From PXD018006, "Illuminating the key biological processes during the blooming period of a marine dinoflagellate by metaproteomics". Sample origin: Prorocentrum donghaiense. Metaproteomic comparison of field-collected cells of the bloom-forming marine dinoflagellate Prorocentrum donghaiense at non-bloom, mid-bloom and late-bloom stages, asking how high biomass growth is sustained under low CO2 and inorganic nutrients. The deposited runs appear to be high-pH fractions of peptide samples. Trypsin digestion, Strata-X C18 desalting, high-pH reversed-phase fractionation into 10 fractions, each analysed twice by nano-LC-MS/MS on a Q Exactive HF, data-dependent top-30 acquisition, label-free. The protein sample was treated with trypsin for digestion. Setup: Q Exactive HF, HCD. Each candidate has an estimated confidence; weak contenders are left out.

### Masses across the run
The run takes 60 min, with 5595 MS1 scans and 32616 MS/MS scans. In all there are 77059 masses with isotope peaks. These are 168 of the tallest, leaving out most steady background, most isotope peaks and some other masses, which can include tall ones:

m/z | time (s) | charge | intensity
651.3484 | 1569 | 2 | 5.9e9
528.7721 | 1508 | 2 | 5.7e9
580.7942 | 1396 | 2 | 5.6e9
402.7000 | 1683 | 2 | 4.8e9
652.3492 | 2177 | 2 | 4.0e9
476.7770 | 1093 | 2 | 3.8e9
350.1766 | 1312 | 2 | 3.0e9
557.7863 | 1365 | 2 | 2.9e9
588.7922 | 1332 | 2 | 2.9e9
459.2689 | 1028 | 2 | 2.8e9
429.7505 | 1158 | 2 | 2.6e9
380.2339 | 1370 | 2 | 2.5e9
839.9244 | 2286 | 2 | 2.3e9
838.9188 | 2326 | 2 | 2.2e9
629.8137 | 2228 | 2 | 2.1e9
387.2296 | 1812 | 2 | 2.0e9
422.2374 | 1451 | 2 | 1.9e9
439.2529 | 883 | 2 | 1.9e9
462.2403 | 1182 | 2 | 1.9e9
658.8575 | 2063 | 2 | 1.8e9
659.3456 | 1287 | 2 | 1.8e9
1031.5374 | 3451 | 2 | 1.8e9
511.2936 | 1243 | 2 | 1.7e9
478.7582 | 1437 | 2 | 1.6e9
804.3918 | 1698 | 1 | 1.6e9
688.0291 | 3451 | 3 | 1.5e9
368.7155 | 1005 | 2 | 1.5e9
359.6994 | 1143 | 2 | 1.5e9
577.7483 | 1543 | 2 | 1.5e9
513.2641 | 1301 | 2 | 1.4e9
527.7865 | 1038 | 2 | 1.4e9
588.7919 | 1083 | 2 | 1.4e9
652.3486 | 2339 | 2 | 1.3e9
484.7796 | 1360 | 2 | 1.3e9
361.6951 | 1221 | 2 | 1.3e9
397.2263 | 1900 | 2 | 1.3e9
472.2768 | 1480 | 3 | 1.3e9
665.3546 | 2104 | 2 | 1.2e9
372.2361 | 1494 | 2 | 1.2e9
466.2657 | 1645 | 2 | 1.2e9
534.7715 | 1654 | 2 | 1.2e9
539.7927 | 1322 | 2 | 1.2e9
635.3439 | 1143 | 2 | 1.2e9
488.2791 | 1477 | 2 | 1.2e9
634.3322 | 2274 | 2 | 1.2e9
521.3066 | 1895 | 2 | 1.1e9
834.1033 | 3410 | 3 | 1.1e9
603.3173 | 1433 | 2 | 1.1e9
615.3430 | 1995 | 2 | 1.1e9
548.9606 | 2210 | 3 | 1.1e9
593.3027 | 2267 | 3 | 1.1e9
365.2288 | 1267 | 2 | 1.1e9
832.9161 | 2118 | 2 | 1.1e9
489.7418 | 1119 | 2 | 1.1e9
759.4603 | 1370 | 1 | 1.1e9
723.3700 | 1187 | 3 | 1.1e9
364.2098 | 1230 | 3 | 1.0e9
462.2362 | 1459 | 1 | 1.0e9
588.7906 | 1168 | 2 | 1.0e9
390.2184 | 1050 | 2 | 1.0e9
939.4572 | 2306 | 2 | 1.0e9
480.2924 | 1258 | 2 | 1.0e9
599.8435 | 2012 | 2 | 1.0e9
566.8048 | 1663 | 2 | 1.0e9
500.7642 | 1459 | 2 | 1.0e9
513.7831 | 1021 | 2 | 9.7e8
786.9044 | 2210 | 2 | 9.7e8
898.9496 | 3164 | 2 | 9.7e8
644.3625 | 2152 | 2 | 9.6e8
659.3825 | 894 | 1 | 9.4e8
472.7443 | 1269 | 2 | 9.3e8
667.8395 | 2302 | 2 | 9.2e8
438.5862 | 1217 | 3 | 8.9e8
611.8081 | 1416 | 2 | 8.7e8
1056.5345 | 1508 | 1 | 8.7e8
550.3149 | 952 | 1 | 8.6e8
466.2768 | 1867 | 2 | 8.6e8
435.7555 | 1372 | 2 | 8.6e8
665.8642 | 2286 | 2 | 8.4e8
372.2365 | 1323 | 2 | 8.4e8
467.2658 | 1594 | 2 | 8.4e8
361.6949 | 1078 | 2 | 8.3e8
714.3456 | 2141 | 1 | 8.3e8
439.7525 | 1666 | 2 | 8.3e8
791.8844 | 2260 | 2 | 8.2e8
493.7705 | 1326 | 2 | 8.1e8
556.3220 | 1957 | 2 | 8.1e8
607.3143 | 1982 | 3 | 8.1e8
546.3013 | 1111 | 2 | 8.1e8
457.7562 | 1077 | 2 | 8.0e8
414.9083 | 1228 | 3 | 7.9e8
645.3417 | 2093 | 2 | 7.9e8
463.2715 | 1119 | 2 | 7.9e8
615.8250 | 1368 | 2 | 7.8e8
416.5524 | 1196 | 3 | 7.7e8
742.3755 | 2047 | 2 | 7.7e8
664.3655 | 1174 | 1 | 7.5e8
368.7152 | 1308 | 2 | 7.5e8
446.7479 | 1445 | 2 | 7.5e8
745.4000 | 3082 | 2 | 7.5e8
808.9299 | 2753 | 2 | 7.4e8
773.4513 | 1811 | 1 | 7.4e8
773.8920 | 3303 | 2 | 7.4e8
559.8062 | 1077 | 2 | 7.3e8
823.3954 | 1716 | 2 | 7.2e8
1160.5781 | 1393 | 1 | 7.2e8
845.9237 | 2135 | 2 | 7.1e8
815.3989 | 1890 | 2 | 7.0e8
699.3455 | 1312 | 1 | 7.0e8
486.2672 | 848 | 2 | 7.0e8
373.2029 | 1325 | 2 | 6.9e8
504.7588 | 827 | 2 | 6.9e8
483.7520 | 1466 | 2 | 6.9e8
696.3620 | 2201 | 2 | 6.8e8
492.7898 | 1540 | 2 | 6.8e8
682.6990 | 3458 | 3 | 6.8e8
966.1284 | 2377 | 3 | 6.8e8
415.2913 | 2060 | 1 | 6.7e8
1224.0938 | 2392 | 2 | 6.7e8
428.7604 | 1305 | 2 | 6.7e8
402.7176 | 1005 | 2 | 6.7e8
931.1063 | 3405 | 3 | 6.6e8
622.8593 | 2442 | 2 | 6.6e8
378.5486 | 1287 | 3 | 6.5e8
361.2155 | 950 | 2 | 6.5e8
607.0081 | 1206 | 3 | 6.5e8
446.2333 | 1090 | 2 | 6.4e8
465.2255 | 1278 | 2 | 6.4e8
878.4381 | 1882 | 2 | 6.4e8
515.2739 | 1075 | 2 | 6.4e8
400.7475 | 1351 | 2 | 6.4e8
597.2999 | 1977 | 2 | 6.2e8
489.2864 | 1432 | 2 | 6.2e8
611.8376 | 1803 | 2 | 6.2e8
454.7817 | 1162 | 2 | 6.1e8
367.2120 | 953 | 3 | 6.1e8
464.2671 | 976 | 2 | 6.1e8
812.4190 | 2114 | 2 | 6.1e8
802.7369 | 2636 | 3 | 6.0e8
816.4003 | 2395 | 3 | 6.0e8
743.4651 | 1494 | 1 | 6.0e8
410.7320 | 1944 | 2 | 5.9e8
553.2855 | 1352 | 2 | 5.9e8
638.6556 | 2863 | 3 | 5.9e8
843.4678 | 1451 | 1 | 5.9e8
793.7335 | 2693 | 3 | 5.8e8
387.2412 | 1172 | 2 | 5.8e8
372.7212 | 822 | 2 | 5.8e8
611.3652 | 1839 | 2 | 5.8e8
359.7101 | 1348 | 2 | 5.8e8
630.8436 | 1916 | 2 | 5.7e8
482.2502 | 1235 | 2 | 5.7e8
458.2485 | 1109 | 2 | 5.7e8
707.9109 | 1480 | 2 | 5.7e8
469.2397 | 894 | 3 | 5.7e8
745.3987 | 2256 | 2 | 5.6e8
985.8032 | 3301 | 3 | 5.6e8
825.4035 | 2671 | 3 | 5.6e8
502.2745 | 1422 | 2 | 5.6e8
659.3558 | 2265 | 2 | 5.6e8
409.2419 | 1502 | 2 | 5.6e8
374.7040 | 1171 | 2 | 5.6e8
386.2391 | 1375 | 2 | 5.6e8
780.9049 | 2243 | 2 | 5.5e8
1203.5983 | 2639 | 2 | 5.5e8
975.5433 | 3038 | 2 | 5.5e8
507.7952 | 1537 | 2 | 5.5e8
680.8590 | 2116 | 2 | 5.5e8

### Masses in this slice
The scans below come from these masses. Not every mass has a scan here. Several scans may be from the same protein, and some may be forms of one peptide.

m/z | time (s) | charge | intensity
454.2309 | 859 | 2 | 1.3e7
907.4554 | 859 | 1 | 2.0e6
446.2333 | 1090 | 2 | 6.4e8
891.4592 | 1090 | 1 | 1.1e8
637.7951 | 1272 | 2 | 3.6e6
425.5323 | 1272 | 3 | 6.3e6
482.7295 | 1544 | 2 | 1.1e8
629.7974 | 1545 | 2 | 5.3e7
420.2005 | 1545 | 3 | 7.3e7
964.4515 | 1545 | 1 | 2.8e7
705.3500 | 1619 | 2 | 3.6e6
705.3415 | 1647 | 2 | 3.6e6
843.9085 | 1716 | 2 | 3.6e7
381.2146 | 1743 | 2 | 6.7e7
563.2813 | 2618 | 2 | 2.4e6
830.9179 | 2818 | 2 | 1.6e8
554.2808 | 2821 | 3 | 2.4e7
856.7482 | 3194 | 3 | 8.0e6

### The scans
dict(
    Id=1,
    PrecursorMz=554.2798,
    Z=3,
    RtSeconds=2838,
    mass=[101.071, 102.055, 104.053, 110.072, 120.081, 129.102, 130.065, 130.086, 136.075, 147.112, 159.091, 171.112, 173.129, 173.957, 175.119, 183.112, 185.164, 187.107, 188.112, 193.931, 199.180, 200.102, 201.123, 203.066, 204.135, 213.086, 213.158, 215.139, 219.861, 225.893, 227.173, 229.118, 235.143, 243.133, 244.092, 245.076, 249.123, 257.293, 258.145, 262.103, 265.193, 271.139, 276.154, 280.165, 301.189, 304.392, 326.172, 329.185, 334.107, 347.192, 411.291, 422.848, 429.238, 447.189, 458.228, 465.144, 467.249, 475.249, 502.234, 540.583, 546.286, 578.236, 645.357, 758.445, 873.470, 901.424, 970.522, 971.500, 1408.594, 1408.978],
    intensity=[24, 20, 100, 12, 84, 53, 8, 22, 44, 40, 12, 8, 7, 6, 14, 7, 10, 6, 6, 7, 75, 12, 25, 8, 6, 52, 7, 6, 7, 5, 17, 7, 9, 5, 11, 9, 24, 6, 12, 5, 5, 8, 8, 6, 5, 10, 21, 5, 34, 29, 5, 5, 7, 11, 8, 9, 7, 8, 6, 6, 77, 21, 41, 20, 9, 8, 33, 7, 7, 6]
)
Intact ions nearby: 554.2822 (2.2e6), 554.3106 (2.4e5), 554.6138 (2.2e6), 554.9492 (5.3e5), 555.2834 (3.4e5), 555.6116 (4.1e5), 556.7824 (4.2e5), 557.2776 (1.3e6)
Best candidate: LISDMMPDLVAQAEK
How sure: high, 99%
From: Lactate/malate dehydrogenase C-terminal domain-containing protein (PCOR1329_LOCUS17916, A0ABN9R777, Prorocentrum cordatum)
Labelled peaks: 101.07 immonium Q; 102.06 immonium E; 104.05 immonium M; 129.10 y1-18; 130.09 y1-17; 147.11 y1; 171.11 VA internal; 173.13 IS-28 internal; 183.11 IS-18 internal; 185.16 LV-28 internal; 199.18 a2; 200.10 AQ internal; 201.12 IS internal; 203.07 SD internal; 213.09 PD internal; 213.16 LV internal; 227.17 b2; 229.12 DL internal; 258.15 y2-18; 271.14 AQA internal; 276.15 y2; 326.17 PDL internal; 329.19 y3-18; 334.11 SDM internal; 347.19 y3; 429.24 b4; 447.19 ISDM internal; 458.23 y4-17; 465.14 SDMM internal; 475.25 y4; 546.29 y5; 645.36 y6; 758.45 y7; 873.47 y8; 970.52 y9

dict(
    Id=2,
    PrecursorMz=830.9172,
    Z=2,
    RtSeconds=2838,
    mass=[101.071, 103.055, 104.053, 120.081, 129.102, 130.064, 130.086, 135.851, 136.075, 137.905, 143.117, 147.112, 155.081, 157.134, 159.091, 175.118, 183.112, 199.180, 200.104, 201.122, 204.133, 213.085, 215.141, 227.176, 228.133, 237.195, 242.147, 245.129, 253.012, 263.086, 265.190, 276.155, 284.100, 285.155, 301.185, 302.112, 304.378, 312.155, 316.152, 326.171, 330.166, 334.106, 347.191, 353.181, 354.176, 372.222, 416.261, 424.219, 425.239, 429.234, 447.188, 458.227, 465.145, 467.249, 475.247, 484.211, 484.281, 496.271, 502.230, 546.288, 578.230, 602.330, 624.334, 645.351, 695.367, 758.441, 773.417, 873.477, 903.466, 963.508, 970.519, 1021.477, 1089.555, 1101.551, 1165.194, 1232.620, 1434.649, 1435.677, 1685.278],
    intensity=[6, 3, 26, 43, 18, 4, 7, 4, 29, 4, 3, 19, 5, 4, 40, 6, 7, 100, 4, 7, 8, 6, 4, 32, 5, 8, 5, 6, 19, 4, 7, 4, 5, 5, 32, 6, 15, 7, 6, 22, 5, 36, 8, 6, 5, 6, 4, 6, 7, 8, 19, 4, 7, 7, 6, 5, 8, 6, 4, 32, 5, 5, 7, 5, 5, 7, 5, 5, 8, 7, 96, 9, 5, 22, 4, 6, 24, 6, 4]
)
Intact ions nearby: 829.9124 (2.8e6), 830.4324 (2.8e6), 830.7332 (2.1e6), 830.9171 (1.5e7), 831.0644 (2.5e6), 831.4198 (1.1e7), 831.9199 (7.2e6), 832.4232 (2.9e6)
The same neutral mass as scan 1, in a different charge state and at about the same time. The peaks in common include that scan's y2, y3, y4, y5, y6, y7, y8 and y9.
Best candidate: LISDMMPDLVAQAEK
How sure: high, 99%
From: Lactate/malate dehydrogenase C-terminal domain-containing protein (PCOR1329_LOCUS17916, A0ABN9R777, Prorocentrum cordatum)
Labelled peaks: 101.07 immonium Q; 104.05 immonium M; 129.10 y1-18; 130.09 y1-17; 147.11 y1; 183.11 IS-18 internal; 199.18 a2; 200.10 AQ internal; 201.12 IS internal; 213.09 PD internal; 227.18 b2; 263.09 MM internal; 276.16 y2; 316.15 ISD internal; 326.17 PDL internal; 330.17 y3-17; 334.11 SDM internal; 347.19 y3; 425.24 PDLV internal; 429.23 b4; 447.19 ISDM internal; 458.23 y4-17; 465.15 SDMM internal; 475.25 y4; 546.29 y5; 624.33 PDLVAQ internal; 645.35 y6; 758.44 y7; 873.48 y8; 970.52 y9; 1101.55 y10; 1232.62 y11; 1434.65 y13

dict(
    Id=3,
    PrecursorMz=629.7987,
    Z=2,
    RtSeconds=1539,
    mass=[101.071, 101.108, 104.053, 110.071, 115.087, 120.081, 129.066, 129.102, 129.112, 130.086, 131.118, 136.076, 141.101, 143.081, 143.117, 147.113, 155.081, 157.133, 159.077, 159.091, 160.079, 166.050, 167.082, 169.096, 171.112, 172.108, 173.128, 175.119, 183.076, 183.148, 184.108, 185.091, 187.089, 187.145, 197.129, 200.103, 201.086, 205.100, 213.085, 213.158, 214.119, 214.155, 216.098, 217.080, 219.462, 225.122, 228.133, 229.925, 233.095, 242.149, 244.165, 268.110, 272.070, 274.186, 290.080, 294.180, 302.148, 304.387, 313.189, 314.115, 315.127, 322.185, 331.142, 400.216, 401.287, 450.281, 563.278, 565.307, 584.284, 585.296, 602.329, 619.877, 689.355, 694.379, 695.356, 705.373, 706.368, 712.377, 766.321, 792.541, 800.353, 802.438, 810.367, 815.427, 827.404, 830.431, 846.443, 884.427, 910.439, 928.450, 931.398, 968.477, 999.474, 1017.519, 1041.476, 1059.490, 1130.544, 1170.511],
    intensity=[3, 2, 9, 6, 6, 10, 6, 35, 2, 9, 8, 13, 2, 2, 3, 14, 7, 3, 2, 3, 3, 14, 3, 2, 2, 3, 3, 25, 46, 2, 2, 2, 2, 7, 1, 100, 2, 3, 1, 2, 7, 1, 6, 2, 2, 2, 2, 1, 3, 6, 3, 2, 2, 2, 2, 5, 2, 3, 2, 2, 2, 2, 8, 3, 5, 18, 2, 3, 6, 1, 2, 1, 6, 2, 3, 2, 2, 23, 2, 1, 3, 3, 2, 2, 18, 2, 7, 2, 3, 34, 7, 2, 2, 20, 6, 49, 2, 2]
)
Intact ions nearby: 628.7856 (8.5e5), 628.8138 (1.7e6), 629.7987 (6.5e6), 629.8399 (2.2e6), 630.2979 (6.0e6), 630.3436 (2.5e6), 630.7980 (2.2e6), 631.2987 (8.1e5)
Best candidate: AQMTDFDRFK
How sure: high, 99%
From: Large ribosomal subunit protein eL14 domain-containing protein (PCOR1329_LOCUS30501, A0ABN9SLA8, Prorocentrum cordatum)
Labelled peaks: 101.07 immonium Q; 101.11 immonium K; 104.05 immonium M; 120.08 immonium F; 129.10 y1-18; 129.11 immonium R; 130.09 y1-17; 147.11 y1; 172.11 a2; 183.08 b2-17; 200.10 b2; 205.10 MT-28 internal; 217.08 TD internal; 233.10 MT internal; 294.18 y2; 314.12 b3-17; 331.14 b3; 450.28 y3; 565.31 y4; 695.36 y5-17; 712.38 y5; 827.40 y6; 910.44 y7-18; 928.45 y7; 1041.48 y8-18; 1059.49 y8

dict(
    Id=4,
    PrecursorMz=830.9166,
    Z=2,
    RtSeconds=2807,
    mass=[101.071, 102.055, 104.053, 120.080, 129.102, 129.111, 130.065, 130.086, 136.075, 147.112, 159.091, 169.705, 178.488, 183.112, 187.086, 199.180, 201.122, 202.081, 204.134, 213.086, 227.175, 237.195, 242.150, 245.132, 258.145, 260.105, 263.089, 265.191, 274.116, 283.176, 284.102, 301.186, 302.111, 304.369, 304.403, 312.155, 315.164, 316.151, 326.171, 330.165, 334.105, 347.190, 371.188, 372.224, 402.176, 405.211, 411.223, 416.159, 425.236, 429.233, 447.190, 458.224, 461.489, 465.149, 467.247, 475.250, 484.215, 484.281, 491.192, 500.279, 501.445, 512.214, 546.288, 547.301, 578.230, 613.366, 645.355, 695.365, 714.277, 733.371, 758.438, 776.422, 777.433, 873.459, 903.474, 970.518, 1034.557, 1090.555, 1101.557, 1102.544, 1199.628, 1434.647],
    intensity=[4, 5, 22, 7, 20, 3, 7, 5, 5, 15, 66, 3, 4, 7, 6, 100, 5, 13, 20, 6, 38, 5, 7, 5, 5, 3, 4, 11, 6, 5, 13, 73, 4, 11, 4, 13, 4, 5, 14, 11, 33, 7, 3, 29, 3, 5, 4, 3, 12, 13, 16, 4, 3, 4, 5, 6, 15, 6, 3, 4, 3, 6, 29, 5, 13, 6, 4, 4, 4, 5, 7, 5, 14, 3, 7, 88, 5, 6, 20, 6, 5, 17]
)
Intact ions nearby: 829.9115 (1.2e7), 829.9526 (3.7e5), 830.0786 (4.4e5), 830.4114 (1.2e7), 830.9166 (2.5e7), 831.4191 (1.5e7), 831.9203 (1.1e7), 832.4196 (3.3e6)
The same neutral mass as scan 1, in a different charge state. Shared peaks include scan 1's y1, y3, y4, y5, y6, y7, y8 and y9.
Best candidate: LISDMMPDLVAQAEK
How sure: high, 99%
From: Lactate/malate dehydrogenase C-terminal domain-containing protein (PCOR1329_LOCUS17916, A0ABN9R777, Prorocentrum cordatum)
Labelled peaks: 101.07 immonium Q; 102.06 immonium E; 104.05 immonium M; 129.10 y1-18; 130.09 y1-17; 147.11 y1; 199.18 a2; 227.18 b2; 258.15 y2-18; 316.15 ISD internal; 326.17 PDL internal; 330.17 y3-17; 334.11 SDM internal; 347.19 y3; 411.22 b4-18; 425.24 PDLV internal; 429.23 b4; 447.19 ISDM internal; 458.22 y4-17; 465.15 SDMM internal; 475.25 y4; 546.29 y5; 645.36 y6; 758.44 y7; 873.46 y8; 970.52 y9; 1101.56 y10; 1434.65 y13

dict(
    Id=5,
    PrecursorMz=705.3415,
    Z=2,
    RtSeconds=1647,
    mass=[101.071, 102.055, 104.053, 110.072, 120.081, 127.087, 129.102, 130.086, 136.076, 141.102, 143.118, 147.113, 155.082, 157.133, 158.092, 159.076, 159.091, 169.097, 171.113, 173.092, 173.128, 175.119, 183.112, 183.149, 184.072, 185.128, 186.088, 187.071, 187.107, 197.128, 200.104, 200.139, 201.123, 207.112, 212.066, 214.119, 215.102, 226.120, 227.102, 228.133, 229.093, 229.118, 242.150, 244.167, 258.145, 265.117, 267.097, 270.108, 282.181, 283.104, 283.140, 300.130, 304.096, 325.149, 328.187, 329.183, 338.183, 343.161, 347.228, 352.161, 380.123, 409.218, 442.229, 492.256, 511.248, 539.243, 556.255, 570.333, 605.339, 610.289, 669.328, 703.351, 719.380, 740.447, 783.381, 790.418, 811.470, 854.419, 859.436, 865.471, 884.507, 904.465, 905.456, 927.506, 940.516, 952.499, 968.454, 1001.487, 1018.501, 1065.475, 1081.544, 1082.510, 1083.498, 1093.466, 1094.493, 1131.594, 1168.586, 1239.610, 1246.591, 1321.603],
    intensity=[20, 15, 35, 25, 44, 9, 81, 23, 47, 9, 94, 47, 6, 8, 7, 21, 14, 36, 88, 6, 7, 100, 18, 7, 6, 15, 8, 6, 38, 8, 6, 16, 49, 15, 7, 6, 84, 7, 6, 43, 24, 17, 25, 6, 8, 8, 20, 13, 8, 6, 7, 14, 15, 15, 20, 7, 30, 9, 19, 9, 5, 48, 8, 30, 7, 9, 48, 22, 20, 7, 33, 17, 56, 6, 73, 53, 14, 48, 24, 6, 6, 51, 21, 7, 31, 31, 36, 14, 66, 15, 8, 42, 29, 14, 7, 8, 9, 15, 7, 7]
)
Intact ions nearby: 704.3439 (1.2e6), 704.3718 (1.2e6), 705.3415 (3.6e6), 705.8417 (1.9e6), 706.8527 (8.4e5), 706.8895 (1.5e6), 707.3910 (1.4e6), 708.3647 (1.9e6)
Best candidate: VDINNANIM[Oxidation]AYR
How sure: fairly high, 90%
From: Photosystem II 12 kDa extrinsic protein (PCOR1329_LOCUS36418, A0ABN9T7R1, Prorocentrum cordatum)
Labelled peaks: 104.05 immonium M; 136.08 immonium Y; 158.09 y1-17; 175.12 y1; 187.11 a2; 215.10 b2; 300.13 NNA internal; 328.19 b3; 338.18 y2; 343.16 DIN internal; 409.22 y3; 442.23 b4; 492.26 y4-64; 539.24 b5-17; 556.26 y4; 605.34 y5-64; 610.29 b6-17; 719.38 y6-64; 783.38 y6; 790.42 y7-64; 854.42 y7; 904.47 y8-64; 968.45 y8; 1018.50 y9-64; 1065.48 y9-17; 1082.51 y9; 1131.59 y10-64

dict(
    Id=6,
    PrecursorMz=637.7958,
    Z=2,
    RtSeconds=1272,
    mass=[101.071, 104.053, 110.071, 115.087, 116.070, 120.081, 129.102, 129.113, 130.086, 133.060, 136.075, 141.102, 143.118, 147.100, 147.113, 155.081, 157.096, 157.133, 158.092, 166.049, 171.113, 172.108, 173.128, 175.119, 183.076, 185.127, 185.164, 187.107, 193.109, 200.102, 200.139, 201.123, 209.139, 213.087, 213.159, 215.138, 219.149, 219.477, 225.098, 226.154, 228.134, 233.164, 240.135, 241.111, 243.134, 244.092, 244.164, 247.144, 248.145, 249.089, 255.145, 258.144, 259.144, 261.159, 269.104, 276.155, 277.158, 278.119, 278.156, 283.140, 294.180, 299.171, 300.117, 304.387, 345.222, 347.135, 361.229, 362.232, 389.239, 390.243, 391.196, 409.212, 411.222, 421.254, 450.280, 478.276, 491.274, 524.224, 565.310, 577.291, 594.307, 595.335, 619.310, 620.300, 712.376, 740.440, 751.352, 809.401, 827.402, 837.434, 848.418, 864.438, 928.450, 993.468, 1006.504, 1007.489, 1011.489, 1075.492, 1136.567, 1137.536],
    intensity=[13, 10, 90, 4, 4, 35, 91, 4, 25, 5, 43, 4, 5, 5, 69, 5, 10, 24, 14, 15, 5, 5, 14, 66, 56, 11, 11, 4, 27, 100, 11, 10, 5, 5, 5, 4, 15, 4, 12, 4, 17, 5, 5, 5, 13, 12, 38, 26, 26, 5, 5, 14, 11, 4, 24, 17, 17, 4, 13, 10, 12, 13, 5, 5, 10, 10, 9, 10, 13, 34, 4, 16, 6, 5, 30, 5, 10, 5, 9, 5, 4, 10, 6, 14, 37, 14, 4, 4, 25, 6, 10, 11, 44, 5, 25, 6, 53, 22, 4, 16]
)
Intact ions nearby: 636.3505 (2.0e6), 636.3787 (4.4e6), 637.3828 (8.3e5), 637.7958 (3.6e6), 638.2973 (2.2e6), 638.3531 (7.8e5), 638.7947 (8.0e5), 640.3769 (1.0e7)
Against scan 3, the neutral mass is about 15.99 Da heavier. The peaks in common include that scan's b2, y1, y2, y3, y4, y5, y6 and y7. Moved by the same mass: that scan's b3 to 347.14, y8 to 1075.49.
Best candidate: AQM[Oxidation]TDFDRFK
How sure: high, 99%
From: Large ribosomal subunit protein eL14 domain-containing protein (PCOR1329_LOCUS30501, A0ABN9SLA8, Prorocentrum cordatum)
Labelled peaks: 101.07 immonium Q; 104.05 immonium M; 120.08 immonium F; 129.10 y1-18; 129.11 immonium R; 130.09 y1-17; 147.11 y1; 172.11 a2; 183.08 b2-17; 200.10 b2; 277.16 y2-17; 283.14 b3-64; 294.18 y2; 347.14 b3; 450.28 y3; 565.31 y4; 712.38 y5; 827.40 y6; 928.45 y7; 1011.49 y8-64; 1075.49 y8

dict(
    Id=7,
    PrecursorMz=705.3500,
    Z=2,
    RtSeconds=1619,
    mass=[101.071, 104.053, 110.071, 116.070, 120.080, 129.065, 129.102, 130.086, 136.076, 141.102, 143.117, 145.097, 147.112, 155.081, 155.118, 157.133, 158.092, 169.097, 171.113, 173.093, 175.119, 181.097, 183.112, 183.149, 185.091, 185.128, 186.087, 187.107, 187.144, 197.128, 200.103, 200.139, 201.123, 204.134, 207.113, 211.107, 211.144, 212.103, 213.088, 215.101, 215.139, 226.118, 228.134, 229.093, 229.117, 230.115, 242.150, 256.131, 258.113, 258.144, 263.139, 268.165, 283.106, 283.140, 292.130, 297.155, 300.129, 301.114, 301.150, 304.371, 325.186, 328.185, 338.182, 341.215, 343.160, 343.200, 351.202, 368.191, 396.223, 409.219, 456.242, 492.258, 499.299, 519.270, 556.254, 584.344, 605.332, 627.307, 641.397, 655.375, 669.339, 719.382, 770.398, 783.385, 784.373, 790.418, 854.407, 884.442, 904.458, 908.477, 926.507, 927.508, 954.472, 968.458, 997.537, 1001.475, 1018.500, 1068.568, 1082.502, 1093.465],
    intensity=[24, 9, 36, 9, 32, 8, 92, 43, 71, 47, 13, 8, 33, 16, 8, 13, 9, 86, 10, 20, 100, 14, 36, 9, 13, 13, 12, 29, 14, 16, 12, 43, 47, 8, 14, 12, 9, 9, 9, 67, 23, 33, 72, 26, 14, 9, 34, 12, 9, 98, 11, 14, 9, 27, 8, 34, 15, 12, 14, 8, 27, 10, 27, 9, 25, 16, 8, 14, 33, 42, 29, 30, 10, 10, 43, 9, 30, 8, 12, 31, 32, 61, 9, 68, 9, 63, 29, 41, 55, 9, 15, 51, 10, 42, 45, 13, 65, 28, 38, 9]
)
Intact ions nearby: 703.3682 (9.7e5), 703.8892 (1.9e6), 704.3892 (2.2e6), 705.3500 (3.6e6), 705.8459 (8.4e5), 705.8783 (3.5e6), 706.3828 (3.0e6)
Same precursor as scan 5 and at about the same time. Shared peaks include that scan's y1, y2, y3, y4, y6, y7, y8 and y9.
Best candidate: VDINNANIM[Oxidation]AYR
How sure: fairly high, 90%
From: Photosystem II 12 kDa extrinsic protein (PCOR1329_LOCUS36418, A0ABN9T7R1, Prorocentrum cordatum)
Labelled peaks: 104.05 immonium M; 136.08 immonium Y; 158.09 y1-17; 175.12 y1; 187.11 a2; 215.10 b2; 300.13 NNA internal; 328.19 b3; 338.18 y2; 343.16 DIN internal; 409.22 y3; 492.26 y4-64; 556.25 y4; 627.31 b6; 669.34 y5; 719.38 y6-64; 783.39 y6; 790.42 y7-64; 854.41 y7; 904.46 y8-64; 968.46 y8; 1001.48 b9; 1018.50 y9-64; 1082.50 y9

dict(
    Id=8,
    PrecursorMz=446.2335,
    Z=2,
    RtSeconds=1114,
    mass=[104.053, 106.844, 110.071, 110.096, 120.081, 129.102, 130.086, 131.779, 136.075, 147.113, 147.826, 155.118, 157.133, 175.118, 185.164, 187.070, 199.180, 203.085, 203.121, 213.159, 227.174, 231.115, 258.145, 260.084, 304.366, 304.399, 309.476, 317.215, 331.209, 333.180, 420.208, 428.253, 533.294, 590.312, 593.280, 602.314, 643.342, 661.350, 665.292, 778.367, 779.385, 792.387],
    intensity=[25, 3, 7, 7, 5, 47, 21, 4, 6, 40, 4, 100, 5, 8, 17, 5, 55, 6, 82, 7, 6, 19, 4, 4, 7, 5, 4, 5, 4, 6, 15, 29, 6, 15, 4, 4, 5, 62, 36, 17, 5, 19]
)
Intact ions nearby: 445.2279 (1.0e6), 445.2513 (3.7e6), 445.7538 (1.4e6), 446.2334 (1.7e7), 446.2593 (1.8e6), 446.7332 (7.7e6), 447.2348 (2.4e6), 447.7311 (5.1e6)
Best candidate: VMAGLSGEK
How sure: high, 99%
From: Lactate/malate dehydrogenase C-terminal domain-containing protein (PCOR1329_LOCUS17916, A0ABN9R777, Prorocentrum cordatum)
Labelled peaks: 104.05 immonium M; 129.10 y1-18; 130.09 y1-17; 147.11 y1; 187.07 GE internal; 203.09 MA internal; 203.12 a2; 231.12 b2; 258.15 y2-18; 333.18 y3; 420.21 y4; 533.29 y5; 590.31 y6; 643.34 y7-18; 661.35 y7; 792.39 y8

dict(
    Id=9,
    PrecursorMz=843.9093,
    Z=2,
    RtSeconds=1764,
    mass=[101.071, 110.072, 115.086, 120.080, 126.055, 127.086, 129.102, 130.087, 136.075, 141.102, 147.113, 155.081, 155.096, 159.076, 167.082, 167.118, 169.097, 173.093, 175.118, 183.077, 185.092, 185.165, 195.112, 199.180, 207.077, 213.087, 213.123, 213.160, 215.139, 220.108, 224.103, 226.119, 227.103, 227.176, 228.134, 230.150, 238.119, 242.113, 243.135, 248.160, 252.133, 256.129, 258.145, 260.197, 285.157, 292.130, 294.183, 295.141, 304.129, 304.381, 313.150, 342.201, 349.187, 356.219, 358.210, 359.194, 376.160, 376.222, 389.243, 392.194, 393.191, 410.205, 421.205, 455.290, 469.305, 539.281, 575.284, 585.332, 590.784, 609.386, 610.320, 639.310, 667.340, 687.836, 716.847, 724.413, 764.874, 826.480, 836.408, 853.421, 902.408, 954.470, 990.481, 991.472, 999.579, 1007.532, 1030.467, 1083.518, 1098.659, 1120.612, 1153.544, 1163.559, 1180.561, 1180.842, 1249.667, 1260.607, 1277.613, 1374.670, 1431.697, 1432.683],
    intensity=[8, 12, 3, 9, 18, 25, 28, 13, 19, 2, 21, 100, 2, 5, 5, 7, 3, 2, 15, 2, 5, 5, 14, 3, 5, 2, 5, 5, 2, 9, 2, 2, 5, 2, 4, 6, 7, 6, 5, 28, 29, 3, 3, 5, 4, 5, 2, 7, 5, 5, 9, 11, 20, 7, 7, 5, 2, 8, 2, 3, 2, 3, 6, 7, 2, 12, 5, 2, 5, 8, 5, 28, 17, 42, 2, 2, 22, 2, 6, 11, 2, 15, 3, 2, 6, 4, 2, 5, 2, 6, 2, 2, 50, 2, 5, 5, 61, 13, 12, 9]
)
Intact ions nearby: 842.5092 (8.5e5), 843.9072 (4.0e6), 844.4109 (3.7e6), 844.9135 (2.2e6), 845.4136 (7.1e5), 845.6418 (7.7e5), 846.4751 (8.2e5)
Best candidate: ASPGPPPETWGAYQTK
How sure: high, 99%
From: Uncharacterized protein (PCOR1329_LOCUS59054, A0ABN9VL37, Prorocentrum cordatum)
Labelled peaks: 101.07 immonium Q; 127.09 PG-28 internal; 129.10 y1-18; 130.09 y1-17; 136.08 immonium Y; 147.11 y1; 155.08 PG internal; 159.08 b2; 167.08 SP-18 internal; 167.12 PP-28 internal; 185.09 SP internal; 195.11 PP internal; 224.10 SPG-18 internal; 227.10 PE internal; 228.13 a3; 230.15 y2-18; 238.12 b3-18; 242.11 SPG internal; 248.16 y2; 252.13 PGP internal; 256.13 b3; 285.16 a4; 292.13 YQ internal; 295.14 b4-18; 313.15 b4; 349.19 PGPP internal; 358.21 y3-18; 359.19 y3-17; 376.22 y3; 392.19 b5-18; 410.21 b5; 421.21 PPPE internal; 539.28 y4; 575.28 PGPPPE internal; 590.78 y10^2; 610.32 y5; 639.31 y11^2; 667.34 y6; 687.84 y12^2; 764.87 y14^2; 853.42 y7; 954.47 y8; 1083.52 y9; 1180.56 y10; 1277.61 y11; 1374.67 y12; 1431.70 y13

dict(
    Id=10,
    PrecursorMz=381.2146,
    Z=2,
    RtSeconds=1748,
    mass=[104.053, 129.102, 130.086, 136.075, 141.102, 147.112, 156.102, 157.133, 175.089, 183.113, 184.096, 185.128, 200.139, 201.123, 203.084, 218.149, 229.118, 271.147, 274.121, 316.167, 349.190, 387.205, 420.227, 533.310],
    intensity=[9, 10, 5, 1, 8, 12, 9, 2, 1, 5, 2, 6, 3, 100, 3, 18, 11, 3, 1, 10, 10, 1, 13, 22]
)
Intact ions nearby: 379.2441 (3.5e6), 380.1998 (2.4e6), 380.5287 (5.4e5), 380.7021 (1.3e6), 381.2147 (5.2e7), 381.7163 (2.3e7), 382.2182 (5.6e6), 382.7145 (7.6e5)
Best candidate: DILAMAK
How sure: fairly high, 85%
Lower-ranked matches: another sequence or form - very low, 15%
From: Uncharacterized protein (PCOR1329_LOCUS59054, A0ABN9VL37, Prorocentrum cordatum)
Labelled peaks: 104.05 immonium M; 129.10 y1-18; 130.09 y1-17; 147.11 y1; 157.13 LA-28 internal; 175.09 AM-28 internal; 185.13 LA internal; 200.14 y2-18; 201.12 a2; 203.08 AM internal; 218.15 y2; 229.12 b2; 274.12 AMA internal; 316.17 LAM internal; 349.19 y3; 387.21 LAMA internal; 420.23 y4; 533.31 y5

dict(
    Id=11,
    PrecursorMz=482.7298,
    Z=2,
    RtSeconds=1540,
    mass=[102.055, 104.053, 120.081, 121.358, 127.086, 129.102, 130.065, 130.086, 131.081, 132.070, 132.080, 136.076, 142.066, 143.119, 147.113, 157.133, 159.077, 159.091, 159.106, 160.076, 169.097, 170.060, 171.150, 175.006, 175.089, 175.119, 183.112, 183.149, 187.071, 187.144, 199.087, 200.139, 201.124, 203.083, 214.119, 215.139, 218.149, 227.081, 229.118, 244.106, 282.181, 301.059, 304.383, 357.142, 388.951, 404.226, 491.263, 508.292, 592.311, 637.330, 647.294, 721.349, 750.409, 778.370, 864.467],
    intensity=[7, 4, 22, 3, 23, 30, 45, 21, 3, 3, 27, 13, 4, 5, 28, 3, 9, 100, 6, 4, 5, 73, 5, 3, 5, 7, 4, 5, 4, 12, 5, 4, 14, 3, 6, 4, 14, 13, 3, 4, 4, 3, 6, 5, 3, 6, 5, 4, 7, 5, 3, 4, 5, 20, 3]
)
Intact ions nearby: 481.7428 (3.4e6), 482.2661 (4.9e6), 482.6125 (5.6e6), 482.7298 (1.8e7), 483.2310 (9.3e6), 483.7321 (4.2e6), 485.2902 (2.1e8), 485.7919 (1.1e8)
Best candidate: WGETSWAK
How sure: high, 99%
From: Large ribosomal subunit protein eL14 domain-containing protein (PCOR1329_LOCUS30501, A0ABN9SLA8, Prorocentrum cordatum)
Labelled peaks: 102.06 immonium E; 129.10 y1-18; 130.09 y1-17; 147.11 y1; 159.09 immonium W; 200.14 y2-18; 201.12 y2-17; 218.15 y2; 244.11 b2; 404.23 y3; 491.26 y4; 592.31 y5; 721.35 y6; 778.37 y7

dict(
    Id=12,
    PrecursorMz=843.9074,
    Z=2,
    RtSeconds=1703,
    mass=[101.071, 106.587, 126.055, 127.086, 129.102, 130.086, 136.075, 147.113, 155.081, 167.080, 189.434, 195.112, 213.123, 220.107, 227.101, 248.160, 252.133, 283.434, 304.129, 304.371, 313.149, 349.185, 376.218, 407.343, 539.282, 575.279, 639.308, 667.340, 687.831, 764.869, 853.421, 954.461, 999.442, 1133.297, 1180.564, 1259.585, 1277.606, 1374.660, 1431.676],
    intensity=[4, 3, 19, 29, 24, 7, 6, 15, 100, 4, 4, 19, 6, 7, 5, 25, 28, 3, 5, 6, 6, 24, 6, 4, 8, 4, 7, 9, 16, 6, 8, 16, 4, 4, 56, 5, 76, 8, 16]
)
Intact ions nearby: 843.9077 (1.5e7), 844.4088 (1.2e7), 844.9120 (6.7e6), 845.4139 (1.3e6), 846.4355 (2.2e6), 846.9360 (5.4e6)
Same precursor as scan 9. Shared peaks include that scan's y8, y10, y11, y11^2, y12, y12^2, y13 and y14^2.
Best candidate: ASPGPPPETWGAYQTK
How sure: high, 99%
From: Uncharacterized protein (PCOR1329_LOCUS59054, A0ABN9VL37, Prorocentrum cordatum)
Labelled peaks: 101.07 immonium Q; 127.09 PG-28 internal; 129.10 y1-18; 130.09 y1-17; 136.08 immonium Y; 147.11 y1; 155.08 PG internal; 195.11 PP internal; 227.10 PE internal; 248.16 y2; 252.13 PGP internal; 313.15 b4; 349.19 PGPP internal; 376.22 y3; 539.28 y4; 575.28 PGPPPE internal; 639.31 y11^2; 667.34 y6; 687.83 y12^2; 764.87 y14^2; 853.42 y7; 954.46 y8; 1180.56 y10; 1259.59 y11-18; 1277.61 y11; 1374.66 y12; 1431.68 y13

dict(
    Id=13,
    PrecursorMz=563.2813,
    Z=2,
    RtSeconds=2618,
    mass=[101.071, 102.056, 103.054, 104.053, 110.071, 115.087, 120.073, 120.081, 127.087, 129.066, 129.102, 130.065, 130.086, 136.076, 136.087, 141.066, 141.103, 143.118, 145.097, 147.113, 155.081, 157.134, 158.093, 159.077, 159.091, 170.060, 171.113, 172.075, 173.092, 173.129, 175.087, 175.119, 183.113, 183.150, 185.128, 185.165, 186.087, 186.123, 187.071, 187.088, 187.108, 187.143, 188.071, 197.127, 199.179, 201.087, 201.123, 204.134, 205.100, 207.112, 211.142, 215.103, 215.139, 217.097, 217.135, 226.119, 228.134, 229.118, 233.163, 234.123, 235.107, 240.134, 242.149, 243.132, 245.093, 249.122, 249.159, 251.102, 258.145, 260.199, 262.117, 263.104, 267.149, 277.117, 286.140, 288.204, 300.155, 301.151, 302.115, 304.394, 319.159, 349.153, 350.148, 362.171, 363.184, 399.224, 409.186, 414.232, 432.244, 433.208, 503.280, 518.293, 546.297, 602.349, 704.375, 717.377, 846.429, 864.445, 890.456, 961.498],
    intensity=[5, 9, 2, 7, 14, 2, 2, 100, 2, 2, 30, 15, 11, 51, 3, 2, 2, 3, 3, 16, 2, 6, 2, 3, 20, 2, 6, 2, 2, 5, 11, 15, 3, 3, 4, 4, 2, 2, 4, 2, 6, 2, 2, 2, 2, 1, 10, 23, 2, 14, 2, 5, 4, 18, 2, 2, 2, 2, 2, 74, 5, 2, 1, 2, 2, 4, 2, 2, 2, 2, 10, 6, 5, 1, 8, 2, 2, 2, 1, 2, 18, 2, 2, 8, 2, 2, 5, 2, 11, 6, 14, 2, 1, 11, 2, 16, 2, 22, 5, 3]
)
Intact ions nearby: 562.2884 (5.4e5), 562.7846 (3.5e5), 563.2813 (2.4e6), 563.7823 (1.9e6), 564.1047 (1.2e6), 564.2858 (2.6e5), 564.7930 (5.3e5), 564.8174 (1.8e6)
Best candidate: no reliable match

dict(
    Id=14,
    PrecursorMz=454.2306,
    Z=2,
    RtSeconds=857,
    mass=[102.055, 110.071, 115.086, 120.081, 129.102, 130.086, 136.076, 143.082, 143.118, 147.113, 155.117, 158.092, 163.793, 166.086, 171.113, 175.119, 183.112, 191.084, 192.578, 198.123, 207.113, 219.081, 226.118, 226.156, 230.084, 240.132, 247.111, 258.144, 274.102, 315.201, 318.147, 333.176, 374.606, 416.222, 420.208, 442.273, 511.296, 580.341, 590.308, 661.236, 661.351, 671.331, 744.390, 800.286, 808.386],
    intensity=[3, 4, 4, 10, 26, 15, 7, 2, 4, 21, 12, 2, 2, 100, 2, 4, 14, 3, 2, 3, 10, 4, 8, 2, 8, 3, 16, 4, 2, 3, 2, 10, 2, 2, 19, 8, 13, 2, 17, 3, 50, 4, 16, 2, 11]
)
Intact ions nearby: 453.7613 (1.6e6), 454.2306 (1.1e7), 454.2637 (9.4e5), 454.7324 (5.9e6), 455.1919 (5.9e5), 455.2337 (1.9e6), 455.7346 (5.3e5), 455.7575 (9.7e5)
Relative to scan 8, the neutral mass is about 15.99 Da heavier. Recurring here: that scan's y1, y3, y4, y6 and y7. Moved by the same mass: that scan's b2 to 247.11, y8 to 808.39.
Best candidate: VM[Oxidation]AGLSGEK
How sure: high, 99%
From: Lactate/malate dehydrogenase C-terminal domain-containing protein (PCOR1329_LOCUS17916, A0ABN9R777, Prorocentrum cordatum)
Labelled peaks: 102.06 immonium E; 129.10 y1-18; 130.09 y1-17; 147.11 y1; 183.11 b2-64; 247.11 b2; 258.14 y2-18; 274.10 SGE internal; 318.15 b3; 333.18 y3; 420.21 y4; 590.31 y6; 661.35 y7; 744.39 y8-64; 808.39 y8

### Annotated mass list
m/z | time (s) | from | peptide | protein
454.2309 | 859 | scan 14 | VM[Oxidation]AGLSGEK | Lactate/malate dehydrogenase C-terminal domain-containing protein (A0ABN9R777)
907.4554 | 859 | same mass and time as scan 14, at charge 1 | VM[Oxidation]AGLSGEK | Lactate/malate dehydrogenase C-terminal domain-containing protein (A0ABN9R777)
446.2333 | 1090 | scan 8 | VMAGLSGEK | Lactate/malate dehydrogenase C-terminal domain-containing protein (A0ABN9R777)
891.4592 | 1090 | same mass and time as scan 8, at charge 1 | VMAGLSGEK | Lactate/malate dehydrogenase C-terminal domain-containing protein (A0ABN9R777)
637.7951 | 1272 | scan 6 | AQM[Oxidation]TDFDRFK | Large ribosomal subunit protein eL14 domain-containing protein (A0ABN9SLA8)
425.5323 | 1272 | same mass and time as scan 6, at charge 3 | AQM[Oxidation]TDFDRFK | Large ribosomal subunit protein eL14 domain-containing protein (A0ABN9SLA8)
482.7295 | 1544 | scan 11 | WGETSWAK | Large ribosomal subunit protein eL14 domain-containing protein (A0ABN9SLA8)
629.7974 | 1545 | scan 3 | AQMTDFDRFK | Large ribosomal subunit protein eL14 domain-containing protein (A0ABN9SLA8)
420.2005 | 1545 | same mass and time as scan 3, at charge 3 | AQMTDFDRFK | Large ribosomal subunit protein eL14 domain-containing protein (A0ABN9SLA8)
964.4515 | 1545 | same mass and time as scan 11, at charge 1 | WGETSWAK | Large ribosomal subunit protein eL14 domain-containing protein (A0ABN9SLA8)
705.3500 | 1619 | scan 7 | VDINNANIM[Oxidation]AYR | Photosystem II 12 kDa extrinsic protein (A0ABN9T7R1)
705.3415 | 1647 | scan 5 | VDINNANIM[Oxidation]AYR | Photosystem II 12 kDa extrinsic protein (A0ABN9T7R1)
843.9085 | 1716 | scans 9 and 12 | ASPGPPPETWGAYQTK | Uncharacterized protein (A0ABN9VL37)
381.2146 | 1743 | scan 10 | DILAMAK | Uncharacterized protein (A0ABN9VL37)
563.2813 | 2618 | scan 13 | unlabelled | -
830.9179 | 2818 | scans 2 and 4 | LISDMMPDLVAQAEK | Lactate/malate dehydrogenase C-terminal domain-containing protein (A0ABN9R777)
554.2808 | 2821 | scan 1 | LISDMMPDLVAQAEK | Lactate/malate dehydrogenase C-terminal domain-containing protein (A0ABN9R777)
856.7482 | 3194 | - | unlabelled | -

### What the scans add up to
- Scans 1, 2, 4, 8 and 14: 2 peptides of Lactate/malate dehydrogenase C-terminal domain-containing protein (PCOR1329_LOCUS17916, A0ABN9R777, Prorocentrum cordatum). These scans cover residues 12-20 and 66-80 of its 89 residues.
- Scans 3, 6 and 11: 2 peptides of Large ribosomal subunit protein eL14 domain-containing protein (PCOR1329_LOCUS30501, A0ABN9SLA8, Prorocentrum cordatum). These scans cover residues 220-227 and 236-245 of its 264 residues.
- Scans 9, 10 and 12: 2 peptides of Uncharacterized protein (PCOR1329_LOCUS59054, A0ABN9VL37, Prorocentrum cordatum). These scans cover residues 9-15 and 51-66 of its 211 residues.